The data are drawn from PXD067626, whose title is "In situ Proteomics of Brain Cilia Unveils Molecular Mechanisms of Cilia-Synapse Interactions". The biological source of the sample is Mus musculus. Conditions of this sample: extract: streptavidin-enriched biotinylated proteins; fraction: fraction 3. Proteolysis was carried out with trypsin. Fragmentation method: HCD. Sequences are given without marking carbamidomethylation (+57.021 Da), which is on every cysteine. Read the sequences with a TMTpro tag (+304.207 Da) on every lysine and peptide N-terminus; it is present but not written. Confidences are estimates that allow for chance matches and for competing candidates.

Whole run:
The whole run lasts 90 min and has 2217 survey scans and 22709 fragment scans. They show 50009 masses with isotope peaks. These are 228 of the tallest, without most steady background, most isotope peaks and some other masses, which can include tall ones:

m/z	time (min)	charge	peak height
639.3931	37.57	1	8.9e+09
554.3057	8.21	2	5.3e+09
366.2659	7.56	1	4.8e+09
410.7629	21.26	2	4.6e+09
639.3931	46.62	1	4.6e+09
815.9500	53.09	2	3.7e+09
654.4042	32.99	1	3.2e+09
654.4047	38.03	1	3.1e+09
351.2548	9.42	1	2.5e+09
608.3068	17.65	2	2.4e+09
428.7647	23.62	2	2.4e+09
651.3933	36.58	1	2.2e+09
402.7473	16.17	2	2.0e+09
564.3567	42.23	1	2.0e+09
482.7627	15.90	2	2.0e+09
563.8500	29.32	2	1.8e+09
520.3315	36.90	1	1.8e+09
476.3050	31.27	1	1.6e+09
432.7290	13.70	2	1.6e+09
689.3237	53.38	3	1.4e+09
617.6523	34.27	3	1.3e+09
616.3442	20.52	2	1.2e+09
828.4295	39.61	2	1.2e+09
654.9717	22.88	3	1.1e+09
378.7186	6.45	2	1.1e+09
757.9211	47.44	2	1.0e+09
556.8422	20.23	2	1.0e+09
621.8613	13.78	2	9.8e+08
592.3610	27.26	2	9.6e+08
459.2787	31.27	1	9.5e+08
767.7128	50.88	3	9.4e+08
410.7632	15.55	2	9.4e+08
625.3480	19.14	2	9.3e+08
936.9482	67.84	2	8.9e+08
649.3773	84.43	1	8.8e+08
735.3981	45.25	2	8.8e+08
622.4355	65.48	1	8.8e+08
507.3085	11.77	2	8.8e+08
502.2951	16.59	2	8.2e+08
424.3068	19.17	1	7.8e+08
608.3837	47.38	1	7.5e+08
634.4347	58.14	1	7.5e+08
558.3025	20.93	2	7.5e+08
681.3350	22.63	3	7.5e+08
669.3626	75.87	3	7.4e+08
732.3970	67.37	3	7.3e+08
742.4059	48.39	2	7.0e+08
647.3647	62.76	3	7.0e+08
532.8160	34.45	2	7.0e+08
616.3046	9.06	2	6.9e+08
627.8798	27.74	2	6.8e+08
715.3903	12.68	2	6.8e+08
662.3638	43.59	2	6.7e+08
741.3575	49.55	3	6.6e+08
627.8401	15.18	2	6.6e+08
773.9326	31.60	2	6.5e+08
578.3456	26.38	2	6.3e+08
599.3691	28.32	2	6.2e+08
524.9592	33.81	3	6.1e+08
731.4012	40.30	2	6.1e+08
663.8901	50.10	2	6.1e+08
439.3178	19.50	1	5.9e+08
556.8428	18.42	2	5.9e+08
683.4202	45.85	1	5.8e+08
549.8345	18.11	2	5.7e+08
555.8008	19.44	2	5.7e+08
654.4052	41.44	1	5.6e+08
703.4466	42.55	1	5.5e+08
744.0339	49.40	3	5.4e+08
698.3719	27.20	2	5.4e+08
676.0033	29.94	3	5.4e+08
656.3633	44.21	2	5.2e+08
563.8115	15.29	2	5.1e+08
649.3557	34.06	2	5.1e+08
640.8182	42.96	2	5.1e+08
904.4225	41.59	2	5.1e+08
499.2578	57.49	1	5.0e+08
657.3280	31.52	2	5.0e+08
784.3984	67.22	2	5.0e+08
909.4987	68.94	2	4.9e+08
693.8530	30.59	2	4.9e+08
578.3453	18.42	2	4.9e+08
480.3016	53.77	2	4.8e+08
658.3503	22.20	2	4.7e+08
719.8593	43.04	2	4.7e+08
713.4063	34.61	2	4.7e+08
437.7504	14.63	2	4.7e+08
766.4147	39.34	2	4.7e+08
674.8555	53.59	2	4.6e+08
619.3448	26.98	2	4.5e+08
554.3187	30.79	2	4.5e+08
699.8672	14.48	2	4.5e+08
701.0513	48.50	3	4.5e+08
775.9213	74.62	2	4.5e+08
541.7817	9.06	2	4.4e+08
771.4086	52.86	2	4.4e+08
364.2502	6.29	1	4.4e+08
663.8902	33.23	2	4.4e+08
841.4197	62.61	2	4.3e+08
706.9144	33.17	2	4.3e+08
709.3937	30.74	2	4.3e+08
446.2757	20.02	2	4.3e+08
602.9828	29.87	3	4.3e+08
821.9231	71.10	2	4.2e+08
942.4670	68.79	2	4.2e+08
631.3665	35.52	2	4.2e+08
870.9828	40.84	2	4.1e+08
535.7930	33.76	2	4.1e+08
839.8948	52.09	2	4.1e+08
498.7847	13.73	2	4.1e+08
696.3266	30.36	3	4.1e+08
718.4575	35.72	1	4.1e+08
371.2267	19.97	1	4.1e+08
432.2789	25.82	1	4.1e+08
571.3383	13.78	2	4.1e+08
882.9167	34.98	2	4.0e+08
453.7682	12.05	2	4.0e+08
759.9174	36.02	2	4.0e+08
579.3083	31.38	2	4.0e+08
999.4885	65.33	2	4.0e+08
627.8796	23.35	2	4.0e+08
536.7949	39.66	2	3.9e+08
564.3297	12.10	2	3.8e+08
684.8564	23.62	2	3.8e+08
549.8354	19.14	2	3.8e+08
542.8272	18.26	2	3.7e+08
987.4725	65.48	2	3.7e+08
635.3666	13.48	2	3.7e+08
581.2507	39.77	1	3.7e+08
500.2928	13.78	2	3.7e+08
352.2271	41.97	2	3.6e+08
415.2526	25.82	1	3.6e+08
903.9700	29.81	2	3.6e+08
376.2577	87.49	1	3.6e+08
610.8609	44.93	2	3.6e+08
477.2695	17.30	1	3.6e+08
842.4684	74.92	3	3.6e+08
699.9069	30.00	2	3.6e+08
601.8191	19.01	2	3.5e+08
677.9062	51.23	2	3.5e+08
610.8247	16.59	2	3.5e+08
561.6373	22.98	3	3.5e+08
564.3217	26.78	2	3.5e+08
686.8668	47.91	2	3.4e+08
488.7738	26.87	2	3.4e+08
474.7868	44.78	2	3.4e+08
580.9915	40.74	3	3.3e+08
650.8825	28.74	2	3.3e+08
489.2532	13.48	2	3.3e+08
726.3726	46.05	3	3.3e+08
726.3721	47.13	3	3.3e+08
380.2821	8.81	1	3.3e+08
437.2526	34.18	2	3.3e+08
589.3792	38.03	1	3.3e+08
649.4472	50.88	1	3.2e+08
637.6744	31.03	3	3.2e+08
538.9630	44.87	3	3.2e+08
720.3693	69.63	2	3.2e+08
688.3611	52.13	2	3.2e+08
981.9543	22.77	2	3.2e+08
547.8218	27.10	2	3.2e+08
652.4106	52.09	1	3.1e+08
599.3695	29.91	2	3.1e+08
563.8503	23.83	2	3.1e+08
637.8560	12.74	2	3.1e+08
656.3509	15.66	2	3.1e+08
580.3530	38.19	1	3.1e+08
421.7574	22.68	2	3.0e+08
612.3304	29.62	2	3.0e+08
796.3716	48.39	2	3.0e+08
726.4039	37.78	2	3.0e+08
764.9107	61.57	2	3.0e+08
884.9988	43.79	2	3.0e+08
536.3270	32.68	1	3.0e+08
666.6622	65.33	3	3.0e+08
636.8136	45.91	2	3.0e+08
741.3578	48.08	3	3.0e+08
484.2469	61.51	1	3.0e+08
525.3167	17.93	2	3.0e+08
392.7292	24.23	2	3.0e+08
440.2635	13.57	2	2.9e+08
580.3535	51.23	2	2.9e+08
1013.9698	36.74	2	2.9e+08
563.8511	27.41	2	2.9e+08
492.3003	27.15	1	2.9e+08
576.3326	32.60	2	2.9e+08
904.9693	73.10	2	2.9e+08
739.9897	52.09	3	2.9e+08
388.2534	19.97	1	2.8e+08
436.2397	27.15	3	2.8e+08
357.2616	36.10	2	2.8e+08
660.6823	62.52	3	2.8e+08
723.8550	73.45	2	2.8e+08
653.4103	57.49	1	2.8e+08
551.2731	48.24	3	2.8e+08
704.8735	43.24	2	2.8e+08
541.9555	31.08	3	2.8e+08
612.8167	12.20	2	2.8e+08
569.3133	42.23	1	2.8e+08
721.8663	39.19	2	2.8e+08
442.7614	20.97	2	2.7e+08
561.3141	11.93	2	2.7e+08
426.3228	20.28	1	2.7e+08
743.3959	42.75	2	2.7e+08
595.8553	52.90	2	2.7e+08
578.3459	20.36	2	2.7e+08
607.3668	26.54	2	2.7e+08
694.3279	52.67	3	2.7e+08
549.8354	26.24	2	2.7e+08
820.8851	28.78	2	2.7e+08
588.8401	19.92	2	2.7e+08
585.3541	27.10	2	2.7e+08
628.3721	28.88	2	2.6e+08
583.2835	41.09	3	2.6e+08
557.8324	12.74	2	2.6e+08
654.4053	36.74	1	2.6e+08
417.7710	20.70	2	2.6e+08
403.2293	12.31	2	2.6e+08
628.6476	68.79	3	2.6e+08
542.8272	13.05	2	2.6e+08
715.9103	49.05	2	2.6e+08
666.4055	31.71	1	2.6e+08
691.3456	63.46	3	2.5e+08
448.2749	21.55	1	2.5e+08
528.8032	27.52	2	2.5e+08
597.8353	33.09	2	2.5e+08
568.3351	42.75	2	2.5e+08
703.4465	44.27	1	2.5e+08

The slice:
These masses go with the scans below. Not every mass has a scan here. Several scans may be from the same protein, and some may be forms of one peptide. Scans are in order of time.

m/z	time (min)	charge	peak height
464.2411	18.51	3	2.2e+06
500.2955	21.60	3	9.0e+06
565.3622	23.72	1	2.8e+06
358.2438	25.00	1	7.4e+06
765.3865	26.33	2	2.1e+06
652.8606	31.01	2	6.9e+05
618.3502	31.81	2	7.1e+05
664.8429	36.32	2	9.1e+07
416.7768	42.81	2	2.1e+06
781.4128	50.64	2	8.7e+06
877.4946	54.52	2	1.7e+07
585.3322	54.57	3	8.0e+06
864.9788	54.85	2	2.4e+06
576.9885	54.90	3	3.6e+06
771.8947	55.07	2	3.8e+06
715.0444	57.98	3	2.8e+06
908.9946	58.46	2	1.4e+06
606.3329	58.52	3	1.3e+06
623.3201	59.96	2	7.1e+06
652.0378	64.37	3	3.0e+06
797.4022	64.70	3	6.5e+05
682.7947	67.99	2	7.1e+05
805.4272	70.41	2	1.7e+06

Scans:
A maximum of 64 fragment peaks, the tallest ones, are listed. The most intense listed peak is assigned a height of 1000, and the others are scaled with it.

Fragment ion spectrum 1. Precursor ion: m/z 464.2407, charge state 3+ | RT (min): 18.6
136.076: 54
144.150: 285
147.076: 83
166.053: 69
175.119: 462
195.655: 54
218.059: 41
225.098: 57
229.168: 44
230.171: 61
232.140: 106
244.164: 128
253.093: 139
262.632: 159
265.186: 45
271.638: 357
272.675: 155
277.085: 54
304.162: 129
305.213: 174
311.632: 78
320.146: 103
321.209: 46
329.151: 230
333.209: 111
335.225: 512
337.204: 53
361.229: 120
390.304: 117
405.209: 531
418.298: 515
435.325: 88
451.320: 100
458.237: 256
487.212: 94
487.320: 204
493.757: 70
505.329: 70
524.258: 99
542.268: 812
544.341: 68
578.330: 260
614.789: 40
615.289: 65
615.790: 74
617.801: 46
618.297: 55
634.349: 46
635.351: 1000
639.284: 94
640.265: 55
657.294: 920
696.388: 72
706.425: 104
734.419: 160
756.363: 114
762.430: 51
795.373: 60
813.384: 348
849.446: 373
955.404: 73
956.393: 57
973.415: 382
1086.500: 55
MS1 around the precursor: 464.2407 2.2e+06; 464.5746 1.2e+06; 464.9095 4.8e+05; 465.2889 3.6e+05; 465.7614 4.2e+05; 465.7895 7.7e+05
Possible sequences:
* LCGVDHTER	firm
Protein: Protein kinase C gamma type (Prkcg, P63318)
Peak assignments: {"175.119": "y1", "218.059": "internal CG", "225.098": "internal DH-CO", "253.093": "internal DH", "262.632": "y4-H2O++", "271.638": "y4++", "304.162": "y2", "305.213": "whole tag", "320.146": "y5-H2O++", "329.151": "y5++", "390.304": "a1", "405.209": "y3", "418.298": "b1", "458.237": "prec-H2O+++", "487.212": "y8++", "493.757": "b6++", "524.258": "y4-H2O", "542.268": "y4", "578.330": "b2", "635.351": "b3", "639.284": "y5-H2O", "640.265": "y5-NH3", "657.294": "y5", "706.425": "a4", "734.419": "b4", "756.363": "y6", "795.373": "y7-H2O", "813.384": "y7", "849.446": "b5", "955.404": "y8-H2O", "956.393": "y8-NH3", "973.415": "y8"}

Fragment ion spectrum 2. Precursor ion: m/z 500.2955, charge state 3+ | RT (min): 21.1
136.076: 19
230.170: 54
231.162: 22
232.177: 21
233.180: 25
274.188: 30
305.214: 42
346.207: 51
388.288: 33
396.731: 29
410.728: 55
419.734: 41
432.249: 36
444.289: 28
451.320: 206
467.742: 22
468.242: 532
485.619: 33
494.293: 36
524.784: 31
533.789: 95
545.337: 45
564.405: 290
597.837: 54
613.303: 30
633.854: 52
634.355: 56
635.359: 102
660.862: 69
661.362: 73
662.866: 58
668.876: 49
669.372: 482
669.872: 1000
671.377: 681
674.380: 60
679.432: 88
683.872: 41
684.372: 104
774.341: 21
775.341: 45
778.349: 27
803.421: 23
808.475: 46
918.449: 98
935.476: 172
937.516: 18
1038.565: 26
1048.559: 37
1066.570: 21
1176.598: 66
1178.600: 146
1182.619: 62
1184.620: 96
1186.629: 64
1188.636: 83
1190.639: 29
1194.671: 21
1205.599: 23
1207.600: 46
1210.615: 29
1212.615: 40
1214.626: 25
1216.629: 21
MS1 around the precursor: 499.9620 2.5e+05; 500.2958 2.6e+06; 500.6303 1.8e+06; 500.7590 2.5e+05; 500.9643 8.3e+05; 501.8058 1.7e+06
Possible sequences:
* RTEEDLK	firm
Protein: Tumor susceptibility gene 101 protein (Tsg101, Q61187) (or a close relative)
Peak assignments: {"231.162": "b1++", "305.214": "whole tag", "346.207": "b3++", "410.728": "b4++", "451.320": "y1", "468.242": "b5++", "494.293": "prec-H2O+++", "524.784": "b6++", "545.337": "b2-NH3", "564.405": "y2", "674.380": "b3-NH3", "679.432": "y3", "803.421": "b4-NH3", "808.475": "y4", "918.449": "b5-NH3", "935.476": "b5", "937.516": "y5", "1038.565": "y6", "1048.559": "b6"}

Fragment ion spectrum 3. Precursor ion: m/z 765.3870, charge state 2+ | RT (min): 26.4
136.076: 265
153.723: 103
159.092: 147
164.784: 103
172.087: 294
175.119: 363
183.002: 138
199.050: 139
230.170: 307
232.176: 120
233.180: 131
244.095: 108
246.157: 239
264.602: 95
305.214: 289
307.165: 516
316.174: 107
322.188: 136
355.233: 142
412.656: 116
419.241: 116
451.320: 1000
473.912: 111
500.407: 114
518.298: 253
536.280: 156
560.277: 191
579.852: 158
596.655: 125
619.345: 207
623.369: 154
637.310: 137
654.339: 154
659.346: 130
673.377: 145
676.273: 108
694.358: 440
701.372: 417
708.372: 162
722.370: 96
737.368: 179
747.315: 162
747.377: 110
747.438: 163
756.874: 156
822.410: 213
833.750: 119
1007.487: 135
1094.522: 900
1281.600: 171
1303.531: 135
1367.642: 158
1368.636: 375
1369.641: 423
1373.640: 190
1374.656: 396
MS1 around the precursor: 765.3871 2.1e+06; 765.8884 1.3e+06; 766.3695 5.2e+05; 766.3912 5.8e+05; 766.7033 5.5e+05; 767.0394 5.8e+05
Possible sequences: unknown

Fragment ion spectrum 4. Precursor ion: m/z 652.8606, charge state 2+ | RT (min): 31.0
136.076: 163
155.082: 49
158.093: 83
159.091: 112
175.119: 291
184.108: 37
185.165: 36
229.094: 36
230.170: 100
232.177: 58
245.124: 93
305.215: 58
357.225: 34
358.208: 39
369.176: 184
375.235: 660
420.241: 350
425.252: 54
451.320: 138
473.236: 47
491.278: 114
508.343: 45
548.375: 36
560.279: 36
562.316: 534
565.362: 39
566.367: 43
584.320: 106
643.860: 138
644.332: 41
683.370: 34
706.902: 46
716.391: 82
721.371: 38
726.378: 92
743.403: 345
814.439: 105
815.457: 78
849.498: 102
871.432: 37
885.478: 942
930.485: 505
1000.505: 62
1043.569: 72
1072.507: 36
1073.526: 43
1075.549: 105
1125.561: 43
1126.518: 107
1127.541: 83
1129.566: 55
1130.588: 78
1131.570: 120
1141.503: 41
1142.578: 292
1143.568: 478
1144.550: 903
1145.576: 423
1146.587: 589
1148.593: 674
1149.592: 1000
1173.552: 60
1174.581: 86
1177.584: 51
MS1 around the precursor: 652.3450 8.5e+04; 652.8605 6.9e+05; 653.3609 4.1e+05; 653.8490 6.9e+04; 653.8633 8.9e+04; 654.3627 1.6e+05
Possible sequences:
* DAAPGVDLSR	firm
Protein: Keratin, type I cytoskeletal 14 (Krt14, Q61781) (or a close relative), a common contaminant
Peak assignments: {"155.082": "internal PG", "158.093": "y1-NH3", "175.119": "y1", "245.124": "y2-NH3", "305.215": "whole tag", "357.225": "y3-H2O", "358.208": "y3-NH3", "369.176": "internal PGVD", "375.235": "y3", "420.241": "b1", "473.236": "y4-NH3", "491.278": "b2", "562.316": "b3", "643.860": "prec-H2O++", "716.391": "b5", "726.378": "y7-NH3", "743.403": "y7", "814.439": "y8", "815.457": "b6", "885.478": "y9", "930.485": "b7", "1043.569": "b8"}

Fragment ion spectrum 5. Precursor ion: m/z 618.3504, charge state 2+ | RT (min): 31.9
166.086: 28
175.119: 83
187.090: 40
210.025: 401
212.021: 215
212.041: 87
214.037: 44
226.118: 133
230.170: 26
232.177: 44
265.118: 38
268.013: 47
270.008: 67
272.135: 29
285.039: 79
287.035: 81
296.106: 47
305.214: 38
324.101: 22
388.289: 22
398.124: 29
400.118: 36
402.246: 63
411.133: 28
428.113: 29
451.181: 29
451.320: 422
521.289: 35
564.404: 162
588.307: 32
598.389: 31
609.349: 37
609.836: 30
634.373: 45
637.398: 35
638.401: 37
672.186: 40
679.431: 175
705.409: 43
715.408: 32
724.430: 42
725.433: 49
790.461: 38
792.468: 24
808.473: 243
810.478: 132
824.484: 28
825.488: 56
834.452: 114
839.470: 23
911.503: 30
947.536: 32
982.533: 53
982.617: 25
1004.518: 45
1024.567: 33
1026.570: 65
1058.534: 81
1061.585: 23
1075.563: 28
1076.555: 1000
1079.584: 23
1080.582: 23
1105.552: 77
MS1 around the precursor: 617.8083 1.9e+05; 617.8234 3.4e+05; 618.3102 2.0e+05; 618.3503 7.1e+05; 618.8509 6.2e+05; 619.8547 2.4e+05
Possible sequences:
* SEIAELNR	good
Peak assignments: {"175.119": "y1", "272.135": "y2-NH3", "305.214": "whole tag", "402.246": "y3", "521.289": "b2", "609.349": "prec-H2O++", "609.836": "prec-NH3++", "634.373": "b3", "705.409": "b4", "715.408": "y6", "834.452": "b5", "947.536": "b6", "1061.585": "b7"}

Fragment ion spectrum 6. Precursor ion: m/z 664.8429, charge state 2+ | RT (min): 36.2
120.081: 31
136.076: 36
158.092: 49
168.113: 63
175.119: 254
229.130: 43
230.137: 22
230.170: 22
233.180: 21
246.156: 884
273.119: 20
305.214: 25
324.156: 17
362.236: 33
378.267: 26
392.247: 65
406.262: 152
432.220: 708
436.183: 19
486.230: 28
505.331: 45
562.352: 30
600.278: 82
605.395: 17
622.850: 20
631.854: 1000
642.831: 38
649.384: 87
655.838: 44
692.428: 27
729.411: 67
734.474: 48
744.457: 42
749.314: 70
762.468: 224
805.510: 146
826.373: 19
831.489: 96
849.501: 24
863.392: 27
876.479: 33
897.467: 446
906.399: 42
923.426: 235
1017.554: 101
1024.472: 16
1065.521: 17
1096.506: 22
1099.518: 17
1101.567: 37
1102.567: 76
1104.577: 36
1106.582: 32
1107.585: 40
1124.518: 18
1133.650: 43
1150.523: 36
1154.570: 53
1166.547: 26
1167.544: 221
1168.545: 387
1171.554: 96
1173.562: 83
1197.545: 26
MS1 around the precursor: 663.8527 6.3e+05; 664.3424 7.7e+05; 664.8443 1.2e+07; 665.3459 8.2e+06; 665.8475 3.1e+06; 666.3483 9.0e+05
Possible sequences:
* TPPEFYDR	firm
Protein: Phosphorylase b kinase regulatory subunit beta (Phkb, Q7TSH2)
Peak assignments: {"120.081": "imm. F", "136.076": "imm. Y", "158.092": "y1-NH3", "175.119": "y1", "273.119": "y2-NH3", "305.214": "whole tag", "378.267": "a1", "406.262": "b1", "436.183": "y3-NH3", "600.278": "y4", "655.838": "prec-H2O++", "729.411": "b4", "826.373": "y6", "876.479": "b5", "906.399": "y7-NH3", "923.426": "y7", "1154.570": "b7"}

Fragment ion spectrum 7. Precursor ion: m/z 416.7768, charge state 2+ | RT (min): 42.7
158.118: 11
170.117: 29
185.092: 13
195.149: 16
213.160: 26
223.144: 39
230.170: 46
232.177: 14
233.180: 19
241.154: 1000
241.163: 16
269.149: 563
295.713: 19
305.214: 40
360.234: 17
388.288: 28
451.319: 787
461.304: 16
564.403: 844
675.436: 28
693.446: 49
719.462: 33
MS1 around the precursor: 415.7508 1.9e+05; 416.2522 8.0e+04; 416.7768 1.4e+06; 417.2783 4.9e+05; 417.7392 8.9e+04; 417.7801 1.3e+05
Possible sequences: unidentified

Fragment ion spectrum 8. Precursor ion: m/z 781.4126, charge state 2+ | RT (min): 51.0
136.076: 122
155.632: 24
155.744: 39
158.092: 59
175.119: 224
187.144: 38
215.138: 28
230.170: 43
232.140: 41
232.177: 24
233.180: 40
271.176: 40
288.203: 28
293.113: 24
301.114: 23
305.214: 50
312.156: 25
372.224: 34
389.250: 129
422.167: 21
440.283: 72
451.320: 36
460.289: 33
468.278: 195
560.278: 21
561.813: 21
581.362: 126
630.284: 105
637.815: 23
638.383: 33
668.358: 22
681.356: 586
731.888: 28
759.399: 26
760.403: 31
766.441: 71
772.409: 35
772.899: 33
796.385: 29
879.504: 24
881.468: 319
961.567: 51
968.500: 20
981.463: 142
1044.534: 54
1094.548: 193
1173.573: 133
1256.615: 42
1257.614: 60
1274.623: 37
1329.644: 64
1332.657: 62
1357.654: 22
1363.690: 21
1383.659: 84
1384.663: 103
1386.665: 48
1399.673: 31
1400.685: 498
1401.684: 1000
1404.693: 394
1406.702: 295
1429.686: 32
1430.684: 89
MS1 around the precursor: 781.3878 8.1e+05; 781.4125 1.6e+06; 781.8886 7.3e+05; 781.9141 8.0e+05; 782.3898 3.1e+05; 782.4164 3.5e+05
Possible sequences:
* YLGQDYETLR	firm
Protein: Calpain-1 catalytic subunit (Capn1, O35350)
Peak assignments: {"136.076": "imm. Y", "158.092": "y1-NH3", "175.119": "y1", "187.144": "internal TL-CO", "215.138": "internal TL", "271.176": "y2-NH3", "288.203": "y2", "293.113": "internal YE", "301.114": "internal GQD", "305.214": "whole tag", "372.224": "y3-NH3", "389.250": "y3", "440.283": "a1", "468.278": "b1", "581.362": "b2", "638.383": "b3", "681.356": "y5", "766.441": "b4", "772.409": "prec-H2O++", "772.899": "prec-NH3++", "796.385": "y6", "881.468": "b5", "981.463": "y8", "1044.534": "b6", "1094.548": "y9", "1173.573": "b7", "1256.615": "b8-H2O", "1257.614": "b8-H2O isotope", "1274.623": "b8"}

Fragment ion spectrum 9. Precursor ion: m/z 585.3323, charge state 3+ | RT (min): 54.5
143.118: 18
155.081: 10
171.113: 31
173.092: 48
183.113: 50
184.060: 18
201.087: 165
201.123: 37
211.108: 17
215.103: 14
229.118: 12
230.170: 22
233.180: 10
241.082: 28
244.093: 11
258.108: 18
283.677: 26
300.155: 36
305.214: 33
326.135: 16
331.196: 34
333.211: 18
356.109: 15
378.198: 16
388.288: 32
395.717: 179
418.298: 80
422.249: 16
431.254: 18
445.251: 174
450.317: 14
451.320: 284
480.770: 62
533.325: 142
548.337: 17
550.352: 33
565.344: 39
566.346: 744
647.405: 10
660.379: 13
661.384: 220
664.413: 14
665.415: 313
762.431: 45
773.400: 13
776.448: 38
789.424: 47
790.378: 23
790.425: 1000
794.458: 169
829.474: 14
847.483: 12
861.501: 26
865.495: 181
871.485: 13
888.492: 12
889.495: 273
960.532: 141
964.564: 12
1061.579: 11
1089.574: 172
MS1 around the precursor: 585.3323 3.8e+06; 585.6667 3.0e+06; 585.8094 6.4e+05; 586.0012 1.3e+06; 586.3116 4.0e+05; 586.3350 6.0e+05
Possible sequences:
* LDQEVAEVDK	firm
Protein: Tumor susceptibility gene 101 protein (Tsg101, Q61187)
Peak assignments: {"143.118": "internal VA-CO", "171.113": "internal VA", "173.092": "internal AE-CO", "201.087": "internal AE", "201.123": "internal EV-CO", "211.108": "internal EV-H2O", "215.103": "internal VD", "229.118": "internal EV", "244.093": "internal DQ", "258.108": "internal QE", "283.677": "y2++", "300.155": "internal EVA", "305.214": "whole tag", "333.211": "y3++", "418.298": "b1", "451.320": "y1", "533.325": "b2", "548.337": "y2-H2O", "566.346": "y2", "647.405": "y3-H2O", "661.384": "b3", "665.415": "y3", "762.431": "a4", "773.400": "b4-NH3", "776.448": "y4-H2O", "790.425": "b4", "794.458": "y4", "847.483": "y5-H2O", "861.501": "a5", "865.495": "y5", "871.485": "b5-H2O", "889.495": "b5", "960.532": "b6", "964.564": "y6", "1061.579": "a7", "1089.574": "b7"}

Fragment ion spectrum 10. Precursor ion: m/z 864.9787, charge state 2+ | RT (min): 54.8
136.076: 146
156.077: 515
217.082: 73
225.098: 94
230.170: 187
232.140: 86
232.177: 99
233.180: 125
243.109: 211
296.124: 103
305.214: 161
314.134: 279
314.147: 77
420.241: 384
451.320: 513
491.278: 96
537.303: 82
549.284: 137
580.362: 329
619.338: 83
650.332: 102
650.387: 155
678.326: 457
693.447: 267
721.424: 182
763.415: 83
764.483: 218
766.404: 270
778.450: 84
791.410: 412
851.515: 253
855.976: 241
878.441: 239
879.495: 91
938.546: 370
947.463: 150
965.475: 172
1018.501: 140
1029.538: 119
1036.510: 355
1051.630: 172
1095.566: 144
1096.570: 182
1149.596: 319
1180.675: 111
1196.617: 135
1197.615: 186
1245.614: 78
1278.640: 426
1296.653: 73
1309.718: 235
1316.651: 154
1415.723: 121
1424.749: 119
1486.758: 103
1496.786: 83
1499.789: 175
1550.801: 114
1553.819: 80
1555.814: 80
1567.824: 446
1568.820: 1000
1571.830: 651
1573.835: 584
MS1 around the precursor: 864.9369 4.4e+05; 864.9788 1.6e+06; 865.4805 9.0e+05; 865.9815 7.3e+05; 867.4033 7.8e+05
Possible sequences:
* DEELSSALEK	firm
Protein: Tumor susceptibility gene 101 protein (Tsg101, Q61187)
Peak assignments: {"305.214": "whole tag", "420.241": "b1", "451.320": "y1", "549.284": "b2", "580.362": "y2", "650.332": "a3", "678.326": "b3", "693.447": "y3", "763.415": "a4", "764.483": "y4", "791.410": "b4", "851.515": "y5", "855.976": "prec-H2O++", "878.441": "b5", "938.546": "y6", "947.463": "b6-H2O", "965.475": "b6", "1018.501": "b7-H2O", "1036.510": "b7", "1051.630": "y7", "1149.596": "b8", "1180.675": "y8", "1278.640": "b9", "1309.718": "y9"}

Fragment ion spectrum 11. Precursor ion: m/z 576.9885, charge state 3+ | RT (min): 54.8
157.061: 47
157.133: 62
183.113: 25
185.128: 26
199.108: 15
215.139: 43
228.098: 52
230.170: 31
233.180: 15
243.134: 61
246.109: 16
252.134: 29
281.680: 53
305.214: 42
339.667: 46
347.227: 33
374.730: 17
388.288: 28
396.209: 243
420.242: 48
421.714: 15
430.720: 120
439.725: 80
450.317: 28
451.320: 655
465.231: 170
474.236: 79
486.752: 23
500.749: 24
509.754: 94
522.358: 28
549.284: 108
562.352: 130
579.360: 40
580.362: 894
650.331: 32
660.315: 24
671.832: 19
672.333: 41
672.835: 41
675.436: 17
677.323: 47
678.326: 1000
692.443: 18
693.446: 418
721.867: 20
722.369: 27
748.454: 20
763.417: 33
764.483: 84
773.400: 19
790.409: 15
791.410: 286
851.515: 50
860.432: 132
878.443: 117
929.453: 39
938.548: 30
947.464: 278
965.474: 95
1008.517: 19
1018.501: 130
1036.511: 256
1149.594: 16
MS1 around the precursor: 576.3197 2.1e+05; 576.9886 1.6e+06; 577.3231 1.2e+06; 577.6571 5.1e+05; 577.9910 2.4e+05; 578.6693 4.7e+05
Same neutral mass as scan 10, in a different charge state and at about the same time. The peaks in common include that scan's b7, b8, y1, y2, y3, y4, y5 and y6.
Possible sequences:
* DEELSSALEK	firm
Protein: Tumor susceptibility gene 101 protein (Tsg101, Q61187)
Peak assignments: {"157.133": "internal AL-CO", "185.128": "internal AL", "215.139": "internal EL-CO", "228.098": "internal SSA-H2O", "243.134": "internal EL", "246.109": "internal SSA", "281.680": "y2-H2O++", "305.214": "whole tag", "347.227": "y3++", "420.242": "b1", "451.320": "y1", "549.284": "b2", "562.352": "y2-H2O", "580.362": "y2", "650.331": "a3", "660.315": "b3-H2O", "675.436": "y3-H2O", "678.326": "b3", "693.446": "y3", "763.417": "a4", "764.483": "y4", "773.400": "b4-H2O", "791.410": "b4", "851.515": "y5", "860.432": "b5-H2O", "878.443": "b5", "938.548": "y6", "947.464": "b6-H2O", "965.474": "b6", "1008.517": "a7", "1018.501": "b7-H2O", "1036.511": "b7", "1149.594": "b8"}

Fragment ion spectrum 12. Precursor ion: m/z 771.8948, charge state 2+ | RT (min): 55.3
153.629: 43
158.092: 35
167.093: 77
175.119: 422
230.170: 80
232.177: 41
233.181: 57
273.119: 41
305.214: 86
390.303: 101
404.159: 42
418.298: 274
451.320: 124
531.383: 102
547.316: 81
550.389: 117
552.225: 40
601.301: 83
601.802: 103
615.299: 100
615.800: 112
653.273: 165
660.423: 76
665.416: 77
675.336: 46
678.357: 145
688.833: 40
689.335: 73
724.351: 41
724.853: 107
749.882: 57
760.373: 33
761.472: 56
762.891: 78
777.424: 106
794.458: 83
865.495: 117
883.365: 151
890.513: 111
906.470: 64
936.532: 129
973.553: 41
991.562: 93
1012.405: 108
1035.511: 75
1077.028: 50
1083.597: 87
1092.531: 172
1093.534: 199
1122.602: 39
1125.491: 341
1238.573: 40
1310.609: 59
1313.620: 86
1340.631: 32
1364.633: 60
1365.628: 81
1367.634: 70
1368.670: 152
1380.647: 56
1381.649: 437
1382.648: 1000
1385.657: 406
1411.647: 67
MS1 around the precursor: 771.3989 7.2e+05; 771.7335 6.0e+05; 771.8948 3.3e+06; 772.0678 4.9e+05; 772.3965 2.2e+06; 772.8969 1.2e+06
Possible sequences:
* IIETETMMDR	firm
Protein: Armadillo repeat-containing protein 8 (Armc8, Q9DBR3)
Peak assignments: {"158.092": "y1-NH3", "175.119": "y1", "273.119": "y2-NH3", "305.214": "whole tag", "390.303": "a1", "404.159": "y3-NH3", "418.298": "b1", "531.383": "b2", "552.225": "y4", "653.273": "y5", "660.423": "b3", "761.472": "b4", "762.891": "prec-H2O++", "883.365": "y7", "890.513": "b5", "973.553": "b6-H2O", "991.562": "b6", "1012.405": "y8", "1122.602": "b7", "1125.491": "y9", "1368.670": "b9"}
Probable co-eluting peptide: GNAMVEEGHFAAEDVK [z=3] - y1 451.320, b3 547.316, y2 550.389, y3 665.416, b4 678.357, b5 777.424, y4 794.458, y5 865.495, b6 906.470, y6 936.532, b7 1035.511, y7 1083.597, b8 1092.531

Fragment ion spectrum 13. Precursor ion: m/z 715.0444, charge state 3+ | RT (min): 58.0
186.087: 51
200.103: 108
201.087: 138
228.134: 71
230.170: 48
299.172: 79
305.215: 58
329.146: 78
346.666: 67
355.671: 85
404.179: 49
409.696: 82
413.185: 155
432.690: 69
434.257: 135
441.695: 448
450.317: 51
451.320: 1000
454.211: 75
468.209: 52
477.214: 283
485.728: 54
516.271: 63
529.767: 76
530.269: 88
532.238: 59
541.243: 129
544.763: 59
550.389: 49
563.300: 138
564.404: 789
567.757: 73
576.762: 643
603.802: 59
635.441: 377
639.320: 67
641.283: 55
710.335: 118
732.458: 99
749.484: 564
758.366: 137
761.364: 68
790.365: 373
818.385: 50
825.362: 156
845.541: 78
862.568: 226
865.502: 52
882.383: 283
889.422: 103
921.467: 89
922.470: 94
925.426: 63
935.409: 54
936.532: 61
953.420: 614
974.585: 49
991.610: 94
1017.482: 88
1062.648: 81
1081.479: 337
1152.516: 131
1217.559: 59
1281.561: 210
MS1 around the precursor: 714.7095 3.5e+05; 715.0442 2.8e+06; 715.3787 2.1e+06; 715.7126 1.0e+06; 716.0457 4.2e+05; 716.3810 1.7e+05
Possible sequences:
* EEM[+15.9949]DGAQAELNALK	firm
Protein: Tumor susceptibility gene 101 protein (Tsg101, Q61187)
Peak assignments: {"186.087": "internal NA", "200.103": "internal AQ", "201.087": "internal AE", "228.134": "internal LN", "299.172": "internal LNA", "305.215": "whole tag", "329.146": "internal QAE", "434.257": "b1", "451.320": "y1", "563.300": "b2", "564.404": "y2", "635.441": "y3", "710.335": "b3", "732.458": "y4-NH3", "749.484": "y4", "761.364": "b4-CH4SO", "818.385": "b5-CH4SO", "825.362": "b4", "845.541": "y5-NH3", "862.568": "y5", "882.383": "b5", "889.422": "b6-CH4SO", "925.426": "a6", "935.409": "b6-H2O", "953.420": "b6", "974.585": "y6-NH3", "991.610": "y6", "1017.482": "b7-CH4SO", "1062.648": "y7", "1081.479": "b7", "1152.516": "b8", "1217.559": "b9-CH4SO", "1281.561": "b9"}

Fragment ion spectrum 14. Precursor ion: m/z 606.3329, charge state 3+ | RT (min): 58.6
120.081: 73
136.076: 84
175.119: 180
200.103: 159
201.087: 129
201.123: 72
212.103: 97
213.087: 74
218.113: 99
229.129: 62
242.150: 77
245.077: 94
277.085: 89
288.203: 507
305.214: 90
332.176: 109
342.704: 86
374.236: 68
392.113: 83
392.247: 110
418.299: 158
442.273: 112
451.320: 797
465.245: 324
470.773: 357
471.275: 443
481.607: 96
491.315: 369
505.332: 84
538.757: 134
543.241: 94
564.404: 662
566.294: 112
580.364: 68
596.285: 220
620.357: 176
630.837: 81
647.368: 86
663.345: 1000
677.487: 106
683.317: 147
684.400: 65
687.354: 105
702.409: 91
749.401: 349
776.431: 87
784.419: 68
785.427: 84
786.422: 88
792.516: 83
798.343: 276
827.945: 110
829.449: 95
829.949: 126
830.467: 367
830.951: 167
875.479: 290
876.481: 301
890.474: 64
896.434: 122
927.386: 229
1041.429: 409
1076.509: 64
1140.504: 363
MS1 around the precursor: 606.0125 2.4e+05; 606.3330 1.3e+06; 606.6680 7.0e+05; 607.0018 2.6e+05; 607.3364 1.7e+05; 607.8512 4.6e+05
Possible sequences:
* ISDEM[+15.9949]EDIIK	firm
Protein: Gamma-glutamylcyclotransferase (Ggct, Q9D7X8)
Peak assignments: {"305.214": "whole tag", "392.113": "internal DEM[+15.9949]", "418.299": "b1", "451.320": "y1", "505.332": "b2", "564.404": "y2", "620.357": "b3", "677.487": "y3", "749.401": "b4", "792.516": "y4", "896.434": "b5", "1076.509": "b7-CH4SO", "1140.504": "b7"}

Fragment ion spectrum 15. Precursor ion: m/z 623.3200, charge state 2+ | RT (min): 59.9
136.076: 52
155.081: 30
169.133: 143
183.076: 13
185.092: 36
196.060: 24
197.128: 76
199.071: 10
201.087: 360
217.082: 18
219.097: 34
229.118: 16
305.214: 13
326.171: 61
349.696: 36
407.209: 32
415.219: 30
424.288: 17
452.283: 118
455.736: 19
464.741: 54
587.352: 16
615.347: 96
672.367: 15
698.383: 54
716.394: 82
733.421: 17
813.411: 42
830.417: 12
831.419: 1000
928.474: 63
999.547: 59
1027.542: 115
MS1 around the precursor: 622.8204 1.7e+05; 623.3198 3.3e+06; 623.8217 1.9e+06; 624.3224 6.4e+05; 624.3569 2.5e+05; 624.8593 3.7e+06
Possible sequences:
* FYTDPVEA	firm
Protein: Succinyl-CoA:3-ketoacid coenzyme A transferase 1, mitochondrial (Oxct1, Q9D0K2)
Peak assignments: {"136.076": "imm. Y", "169.133": "internal PV-CO", "197.128": "internal PV", "199.071": "internal TD-H2O", "201.087": "y2-H2O", "217.082": "internal TD", "219.097": "y2", "229.118": "internal VE", "305.214": "whole tag", "326.171": "internal PVE", "415.219": "y4", "424.288": "a1", "452.283": "b1", "587.352": "a2", "615.347": "b2", "698.383": "b3-H2O", "716.394": "b3", "813.411": "b4-H2O", "831.419": "b4", "928.474": "b5", "999.547": "a6", "1027.542": "b6"}

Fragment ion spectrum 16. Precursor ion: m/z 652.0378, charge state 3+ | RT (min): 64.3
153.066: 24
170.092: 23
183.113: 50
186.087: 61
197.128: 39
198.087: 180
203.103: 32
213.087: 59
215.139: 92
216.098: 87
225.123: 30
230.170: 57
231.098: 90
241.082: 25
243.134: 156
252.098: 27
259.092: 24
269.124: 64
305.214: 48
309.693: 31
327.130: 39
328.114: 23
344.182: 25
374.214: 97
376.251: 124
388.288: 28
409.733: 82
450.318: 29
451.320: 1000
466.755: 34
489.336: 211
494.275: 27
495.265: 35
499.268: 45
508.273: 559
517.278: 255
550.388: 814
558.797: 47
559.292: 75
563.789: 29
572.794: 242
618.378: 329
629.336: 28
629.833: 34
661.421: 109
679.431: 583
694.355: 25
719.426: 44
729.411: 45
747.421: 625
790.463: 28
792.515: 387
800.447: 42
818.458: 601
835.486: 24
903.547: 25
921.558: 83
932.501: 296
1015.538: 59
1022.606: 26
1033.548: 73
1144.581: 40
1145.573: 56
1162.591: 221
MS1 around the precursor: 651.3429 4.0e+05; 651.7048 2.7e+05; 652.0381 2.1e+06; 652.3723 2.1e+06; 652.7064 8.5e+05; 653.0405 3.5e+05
Possible sequences:
* ALEEANTELEVK	firm
Protein: Keratin, type I cytoskeletal 14 (Krt14, Q61781) (or a close relative), a common contaminant
Peak assignments: {"186.087": "internal AN", "198.087": "internal NT-H2O", "203.103": "internal TE-CO", "213.087": "internal TE-H2O", "215.139": "internal LE-CO", "216.098": "internal NT", "225.123": "internal LE-H2O", "231.098": "internal TE", "241.082": "internal EE-H2O", "243.134": "internal LE", "259.092": "internal EE", "305.214": "whole tag", "344.182": "internal TEL", "376.251": "b1", "451.320": "y1", "489.336": "b2", "550.388": "y2", "618.378": "b3", "661.421": "y3-H2O", "679.431": "y3", "719.426": "a4", "729.411": "b4-H2O", "747.421": "b4", "790.463": "a5", "792.515": "y4", "800.447": "b5-H2O", "818.458": "b5", "903.547": "y5-H2O", "921.558": "y5", "932.501": "b6", "1015.538": "b7-H2O", "1022.606": "y6", "1033.548": "b7", "1144.581": "b8-H2O", "1145.573": "b8-NH3", "1162.591": "b8"}

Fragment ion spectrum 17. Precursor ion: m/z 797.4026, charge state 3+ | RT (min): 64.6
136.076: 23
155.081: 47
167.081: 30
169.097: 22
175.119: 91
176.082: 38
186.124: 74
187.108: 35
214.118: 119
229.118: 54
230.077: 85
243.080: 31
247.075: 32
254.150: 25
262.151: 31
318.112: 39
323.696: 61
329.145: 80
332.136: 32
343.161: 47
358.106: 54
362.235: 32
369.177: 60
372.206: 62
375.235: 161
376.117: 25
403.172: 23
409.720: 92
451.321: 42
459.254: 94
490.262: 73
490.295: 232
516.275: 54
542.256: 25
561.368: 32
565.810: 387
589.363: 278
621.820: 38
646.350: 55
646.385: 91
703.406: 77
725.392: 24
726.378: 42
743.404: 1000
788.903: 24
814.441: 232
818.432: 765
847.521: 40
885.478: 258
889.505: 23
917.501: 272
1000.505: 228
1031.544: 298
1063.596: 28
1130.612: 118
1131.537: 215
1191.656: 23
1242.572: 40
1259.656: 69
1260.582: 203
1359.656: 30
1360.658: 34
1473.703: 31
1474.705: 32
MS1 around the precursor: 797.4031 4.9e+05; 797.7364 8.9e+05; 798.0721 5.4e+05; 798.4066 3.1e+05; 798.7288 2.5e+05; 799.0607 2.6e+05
Against scan 4, this peptide measures about 1085.48 Da heavier. Shared peaks include scan 4's y1, y3, y7, y8 and y9.
Possible sequences:
* GQVGGDVNVEMDAAPGVDLSR	firm
Protein: Keratin, type I cytoskeletal 14 (Krt14, Q61781) (or a close relative), a common contaminant
Peak assignments: {"155.081": "internal PG", "169.097": "internal AP", "175.119": "y1", "186.124": "internal VN-CO", "214.118": "internal VN", "229.118": "internal VE", "230.077": "internal GGD", "247.075": "internal MD", "254.150": "internal PGV", "262.151": "y2", "318.112": "internal MDA", "329.145": "internal DVN", "343.161": "internal NVE", "358.106": "internal EMD-H2O", "362.235": "b1", "369.177": "internal PGVD", "372.206": "y7++", "375.235": "y3", "376.117": "internal EMD", "490.262": "y4", "490.295": "b2", "561.368": "a3", "589.363": "b3", "646.350": "y6", "646.385": "b4", "703.406": "b5", "725.392": "y7-H2O", "726.378": "y7-NH3", "743.404": "y7", "814.441": "y8", "818.432": "b6", "885.478": "y9", "889.505": "a7", "917.501": "b7", "1000.505": "y10", "1031.544": "b8", "1130.612": "b9", "1131.537": "y11", "1242.572": "y12-H2O", "1259.656": "b10", "1260.582": "y12", "1359.656": "y13", "1360.658": "y13 isotope", "1473.703": "y14", "1474.705": "y14 isotope"}

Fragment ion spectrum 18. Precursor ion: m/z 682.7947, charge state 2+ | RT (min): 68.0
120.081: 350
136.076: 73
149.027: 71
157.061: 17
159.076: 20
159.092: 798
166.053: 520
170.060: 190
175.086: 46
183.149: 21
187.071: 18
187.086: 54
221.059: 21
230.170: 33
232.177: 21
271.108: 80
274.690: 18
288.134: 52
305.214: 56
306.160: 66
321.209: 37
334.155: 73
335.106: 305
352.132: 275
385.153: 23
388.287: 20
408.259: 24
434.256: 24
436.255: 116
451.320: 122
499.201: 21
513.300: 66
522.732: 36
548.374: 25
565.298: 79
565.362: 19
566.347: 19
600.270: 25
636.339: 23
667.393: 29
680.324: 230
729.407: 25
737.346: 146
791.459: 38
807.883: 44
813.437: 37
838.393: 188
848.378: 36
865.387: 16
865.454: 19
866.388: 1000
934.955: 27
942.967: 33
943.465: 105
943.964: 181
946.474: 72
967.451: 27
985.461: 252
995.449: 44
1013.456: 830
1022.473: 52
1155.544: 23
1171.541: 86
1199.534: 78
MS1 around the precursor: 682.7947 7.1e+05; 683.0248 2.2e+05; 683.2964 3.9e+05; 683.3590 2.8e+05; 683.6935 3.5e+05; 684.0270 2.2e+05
Possible sequences:
* MEDGEFWM[+15.9949]	firm
Protein: Calpain-1 catalytic subunit (Capn1, O35350)
Peak assignments: {"120.081": "imm. F", "159.076": "internal GE-CO", "159.092": "imm. W", "166.053": "y1", "187.071": "internal GE", "288.134": "y2-CH4SO", "305.214": "whole tag", "306.160": "internal FW-CO", "334.155": "internal FW", "352.132": "y2", "408.259": "a1", "436.255": "b1", "499.201": "y3", "565.298": "b2", "680.324": "b3", "737.346": "b4", "838.393": "a5", "848.378": "b5-H2O", "866.388": "b5", "985.461": "a6", "995.449": "b6-H2O", "1013.456": "b6", "1171.541": "a7", "1199.534": "b7"}

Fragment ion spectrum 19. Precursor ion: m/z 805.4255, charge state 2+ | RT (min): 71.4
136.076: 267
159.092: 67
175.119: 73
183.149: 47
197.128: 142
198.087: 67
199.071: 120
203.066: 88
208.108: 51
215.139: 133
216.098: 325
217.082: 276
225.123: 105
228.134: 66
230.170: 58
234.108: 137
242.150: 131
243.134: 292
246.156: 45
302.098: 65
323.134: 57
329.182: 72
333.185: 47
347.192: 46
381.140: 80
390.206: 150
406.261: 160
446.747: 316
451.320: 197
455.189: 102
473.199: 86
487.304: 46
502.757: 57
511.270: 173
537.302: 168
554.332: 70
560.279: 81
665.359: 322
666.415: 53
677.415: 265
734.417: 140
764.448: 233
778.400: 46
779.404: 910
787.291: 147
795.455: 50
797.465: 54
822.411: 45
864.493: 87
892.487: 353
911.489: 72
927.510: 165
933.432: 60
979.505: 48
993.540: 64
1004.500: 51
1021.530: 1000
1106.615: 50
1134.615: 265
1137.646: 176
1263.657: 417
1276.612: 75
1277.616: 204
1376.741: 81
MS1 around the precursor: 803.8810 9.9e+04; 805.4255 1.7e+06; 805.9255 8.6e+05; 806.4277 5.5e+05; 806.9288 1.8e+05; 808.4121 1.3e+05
Possible sequences:
* TMQNLEIELQS	firm
Protein: Keratin, type I cytoskeletal 14 (Krt14, Q61781) (or a close relative), a common contaminant
Peak assignments: {"215.139": "internal LE-CO", "216.098": "y2-H2O", "217.082": "y2-NH3", "225.123": "internal LE-H2O", "228.134": "internal NL", "234.108": "y2", "242.150": "internal LQ", "243.134": "internal LE", "329.182": "y3-H2O", "347.192": "y3", "406.261": "b1", "537.302": "b2", "665.359": "b3", "779.404": "b4", "864.493": "a5", "892.487": "b5", "993.540": "a6", "1004.500": "b6-NH3", "1021.530": "b6", "1106.615": "a7", "1134.615": "b7", "1263.657": "b8", "1376.741": "b9"}

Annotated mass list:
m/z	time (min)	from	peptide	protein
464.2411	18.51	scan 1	LCGVDHTER	Prkcg
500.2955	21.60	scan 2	RTEEDLK	Tsg101 (or a close relative)
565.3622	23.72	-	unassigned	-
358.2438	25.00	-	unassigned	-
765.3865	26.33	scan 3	unassigned	-
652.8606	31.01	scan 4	DAAPGVDLSR	Krt14 (or a close relative), a contaminant
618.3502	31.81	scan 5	SEIAELNR	-
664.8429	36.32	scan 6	TPPEFYDR	Phkb
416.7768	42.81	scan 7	unassigned	-
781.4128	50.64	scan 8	YLGQDYETLR	Capn1
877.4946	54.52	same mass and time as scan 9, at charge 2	LDQEVAEVDK	Tsg101
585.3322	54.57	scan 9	LDQEVAEVDK	Tsg101
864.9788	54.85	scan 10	DEELSSALEK	Tsg101
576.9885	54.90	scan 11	DEELSSALEK	Tsg101
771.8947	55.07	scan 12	IIETETMMDR	Armc8
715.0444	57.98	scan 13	EEM[+15.9949]DGAQAELNALK	Tsg101
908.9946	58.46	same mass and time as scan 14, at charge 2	ISDEM[+15.9949]EDIIK	Ggct
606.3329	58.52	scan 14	ISDEM[+15.9949]EDIIK	Ggct
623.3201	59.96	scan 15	FYTDPVEA	Oxct1
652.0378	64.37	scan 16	ALEEANTELEVK	Krt14 (or a close relative), a contaminant
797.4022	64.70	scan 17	GQVGGDVNVEMDAAPGVDLSR	Krt14 (or a close relative), a contaminant
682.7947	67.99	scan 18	MEDGEFWM[+15.9949]	Capn1
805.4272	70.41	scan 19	TMQNLEIELQS	Krt14 (or a close relative), a contaminant

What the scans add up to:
- Scans 2, 9, 10, 11 and 13: 4 peptides of Tumor susceptibility gene 101 protein (Tsg101, Q61187). These scans cover residues 245-265, 278-287 and 296-305 of its 391 residues. 1 of the peptides could also come from a close relative.
- Scans 4, 16, 17 and 19: 4 peptides of Keratin, type I cytoskeletal 14 (Krt14, Q61781), a common contaminant. These scans cover residues 141-152, 268-288 and 343-353 of its 484 residues. 3 of the peptides could also come from a close relative.
- Scans 8 and 18: 2 peptides of Calpain-1 catalytic subunit (Capn1, O35350). These scans cover residues 37-46 and 329-336 of its 713 residues.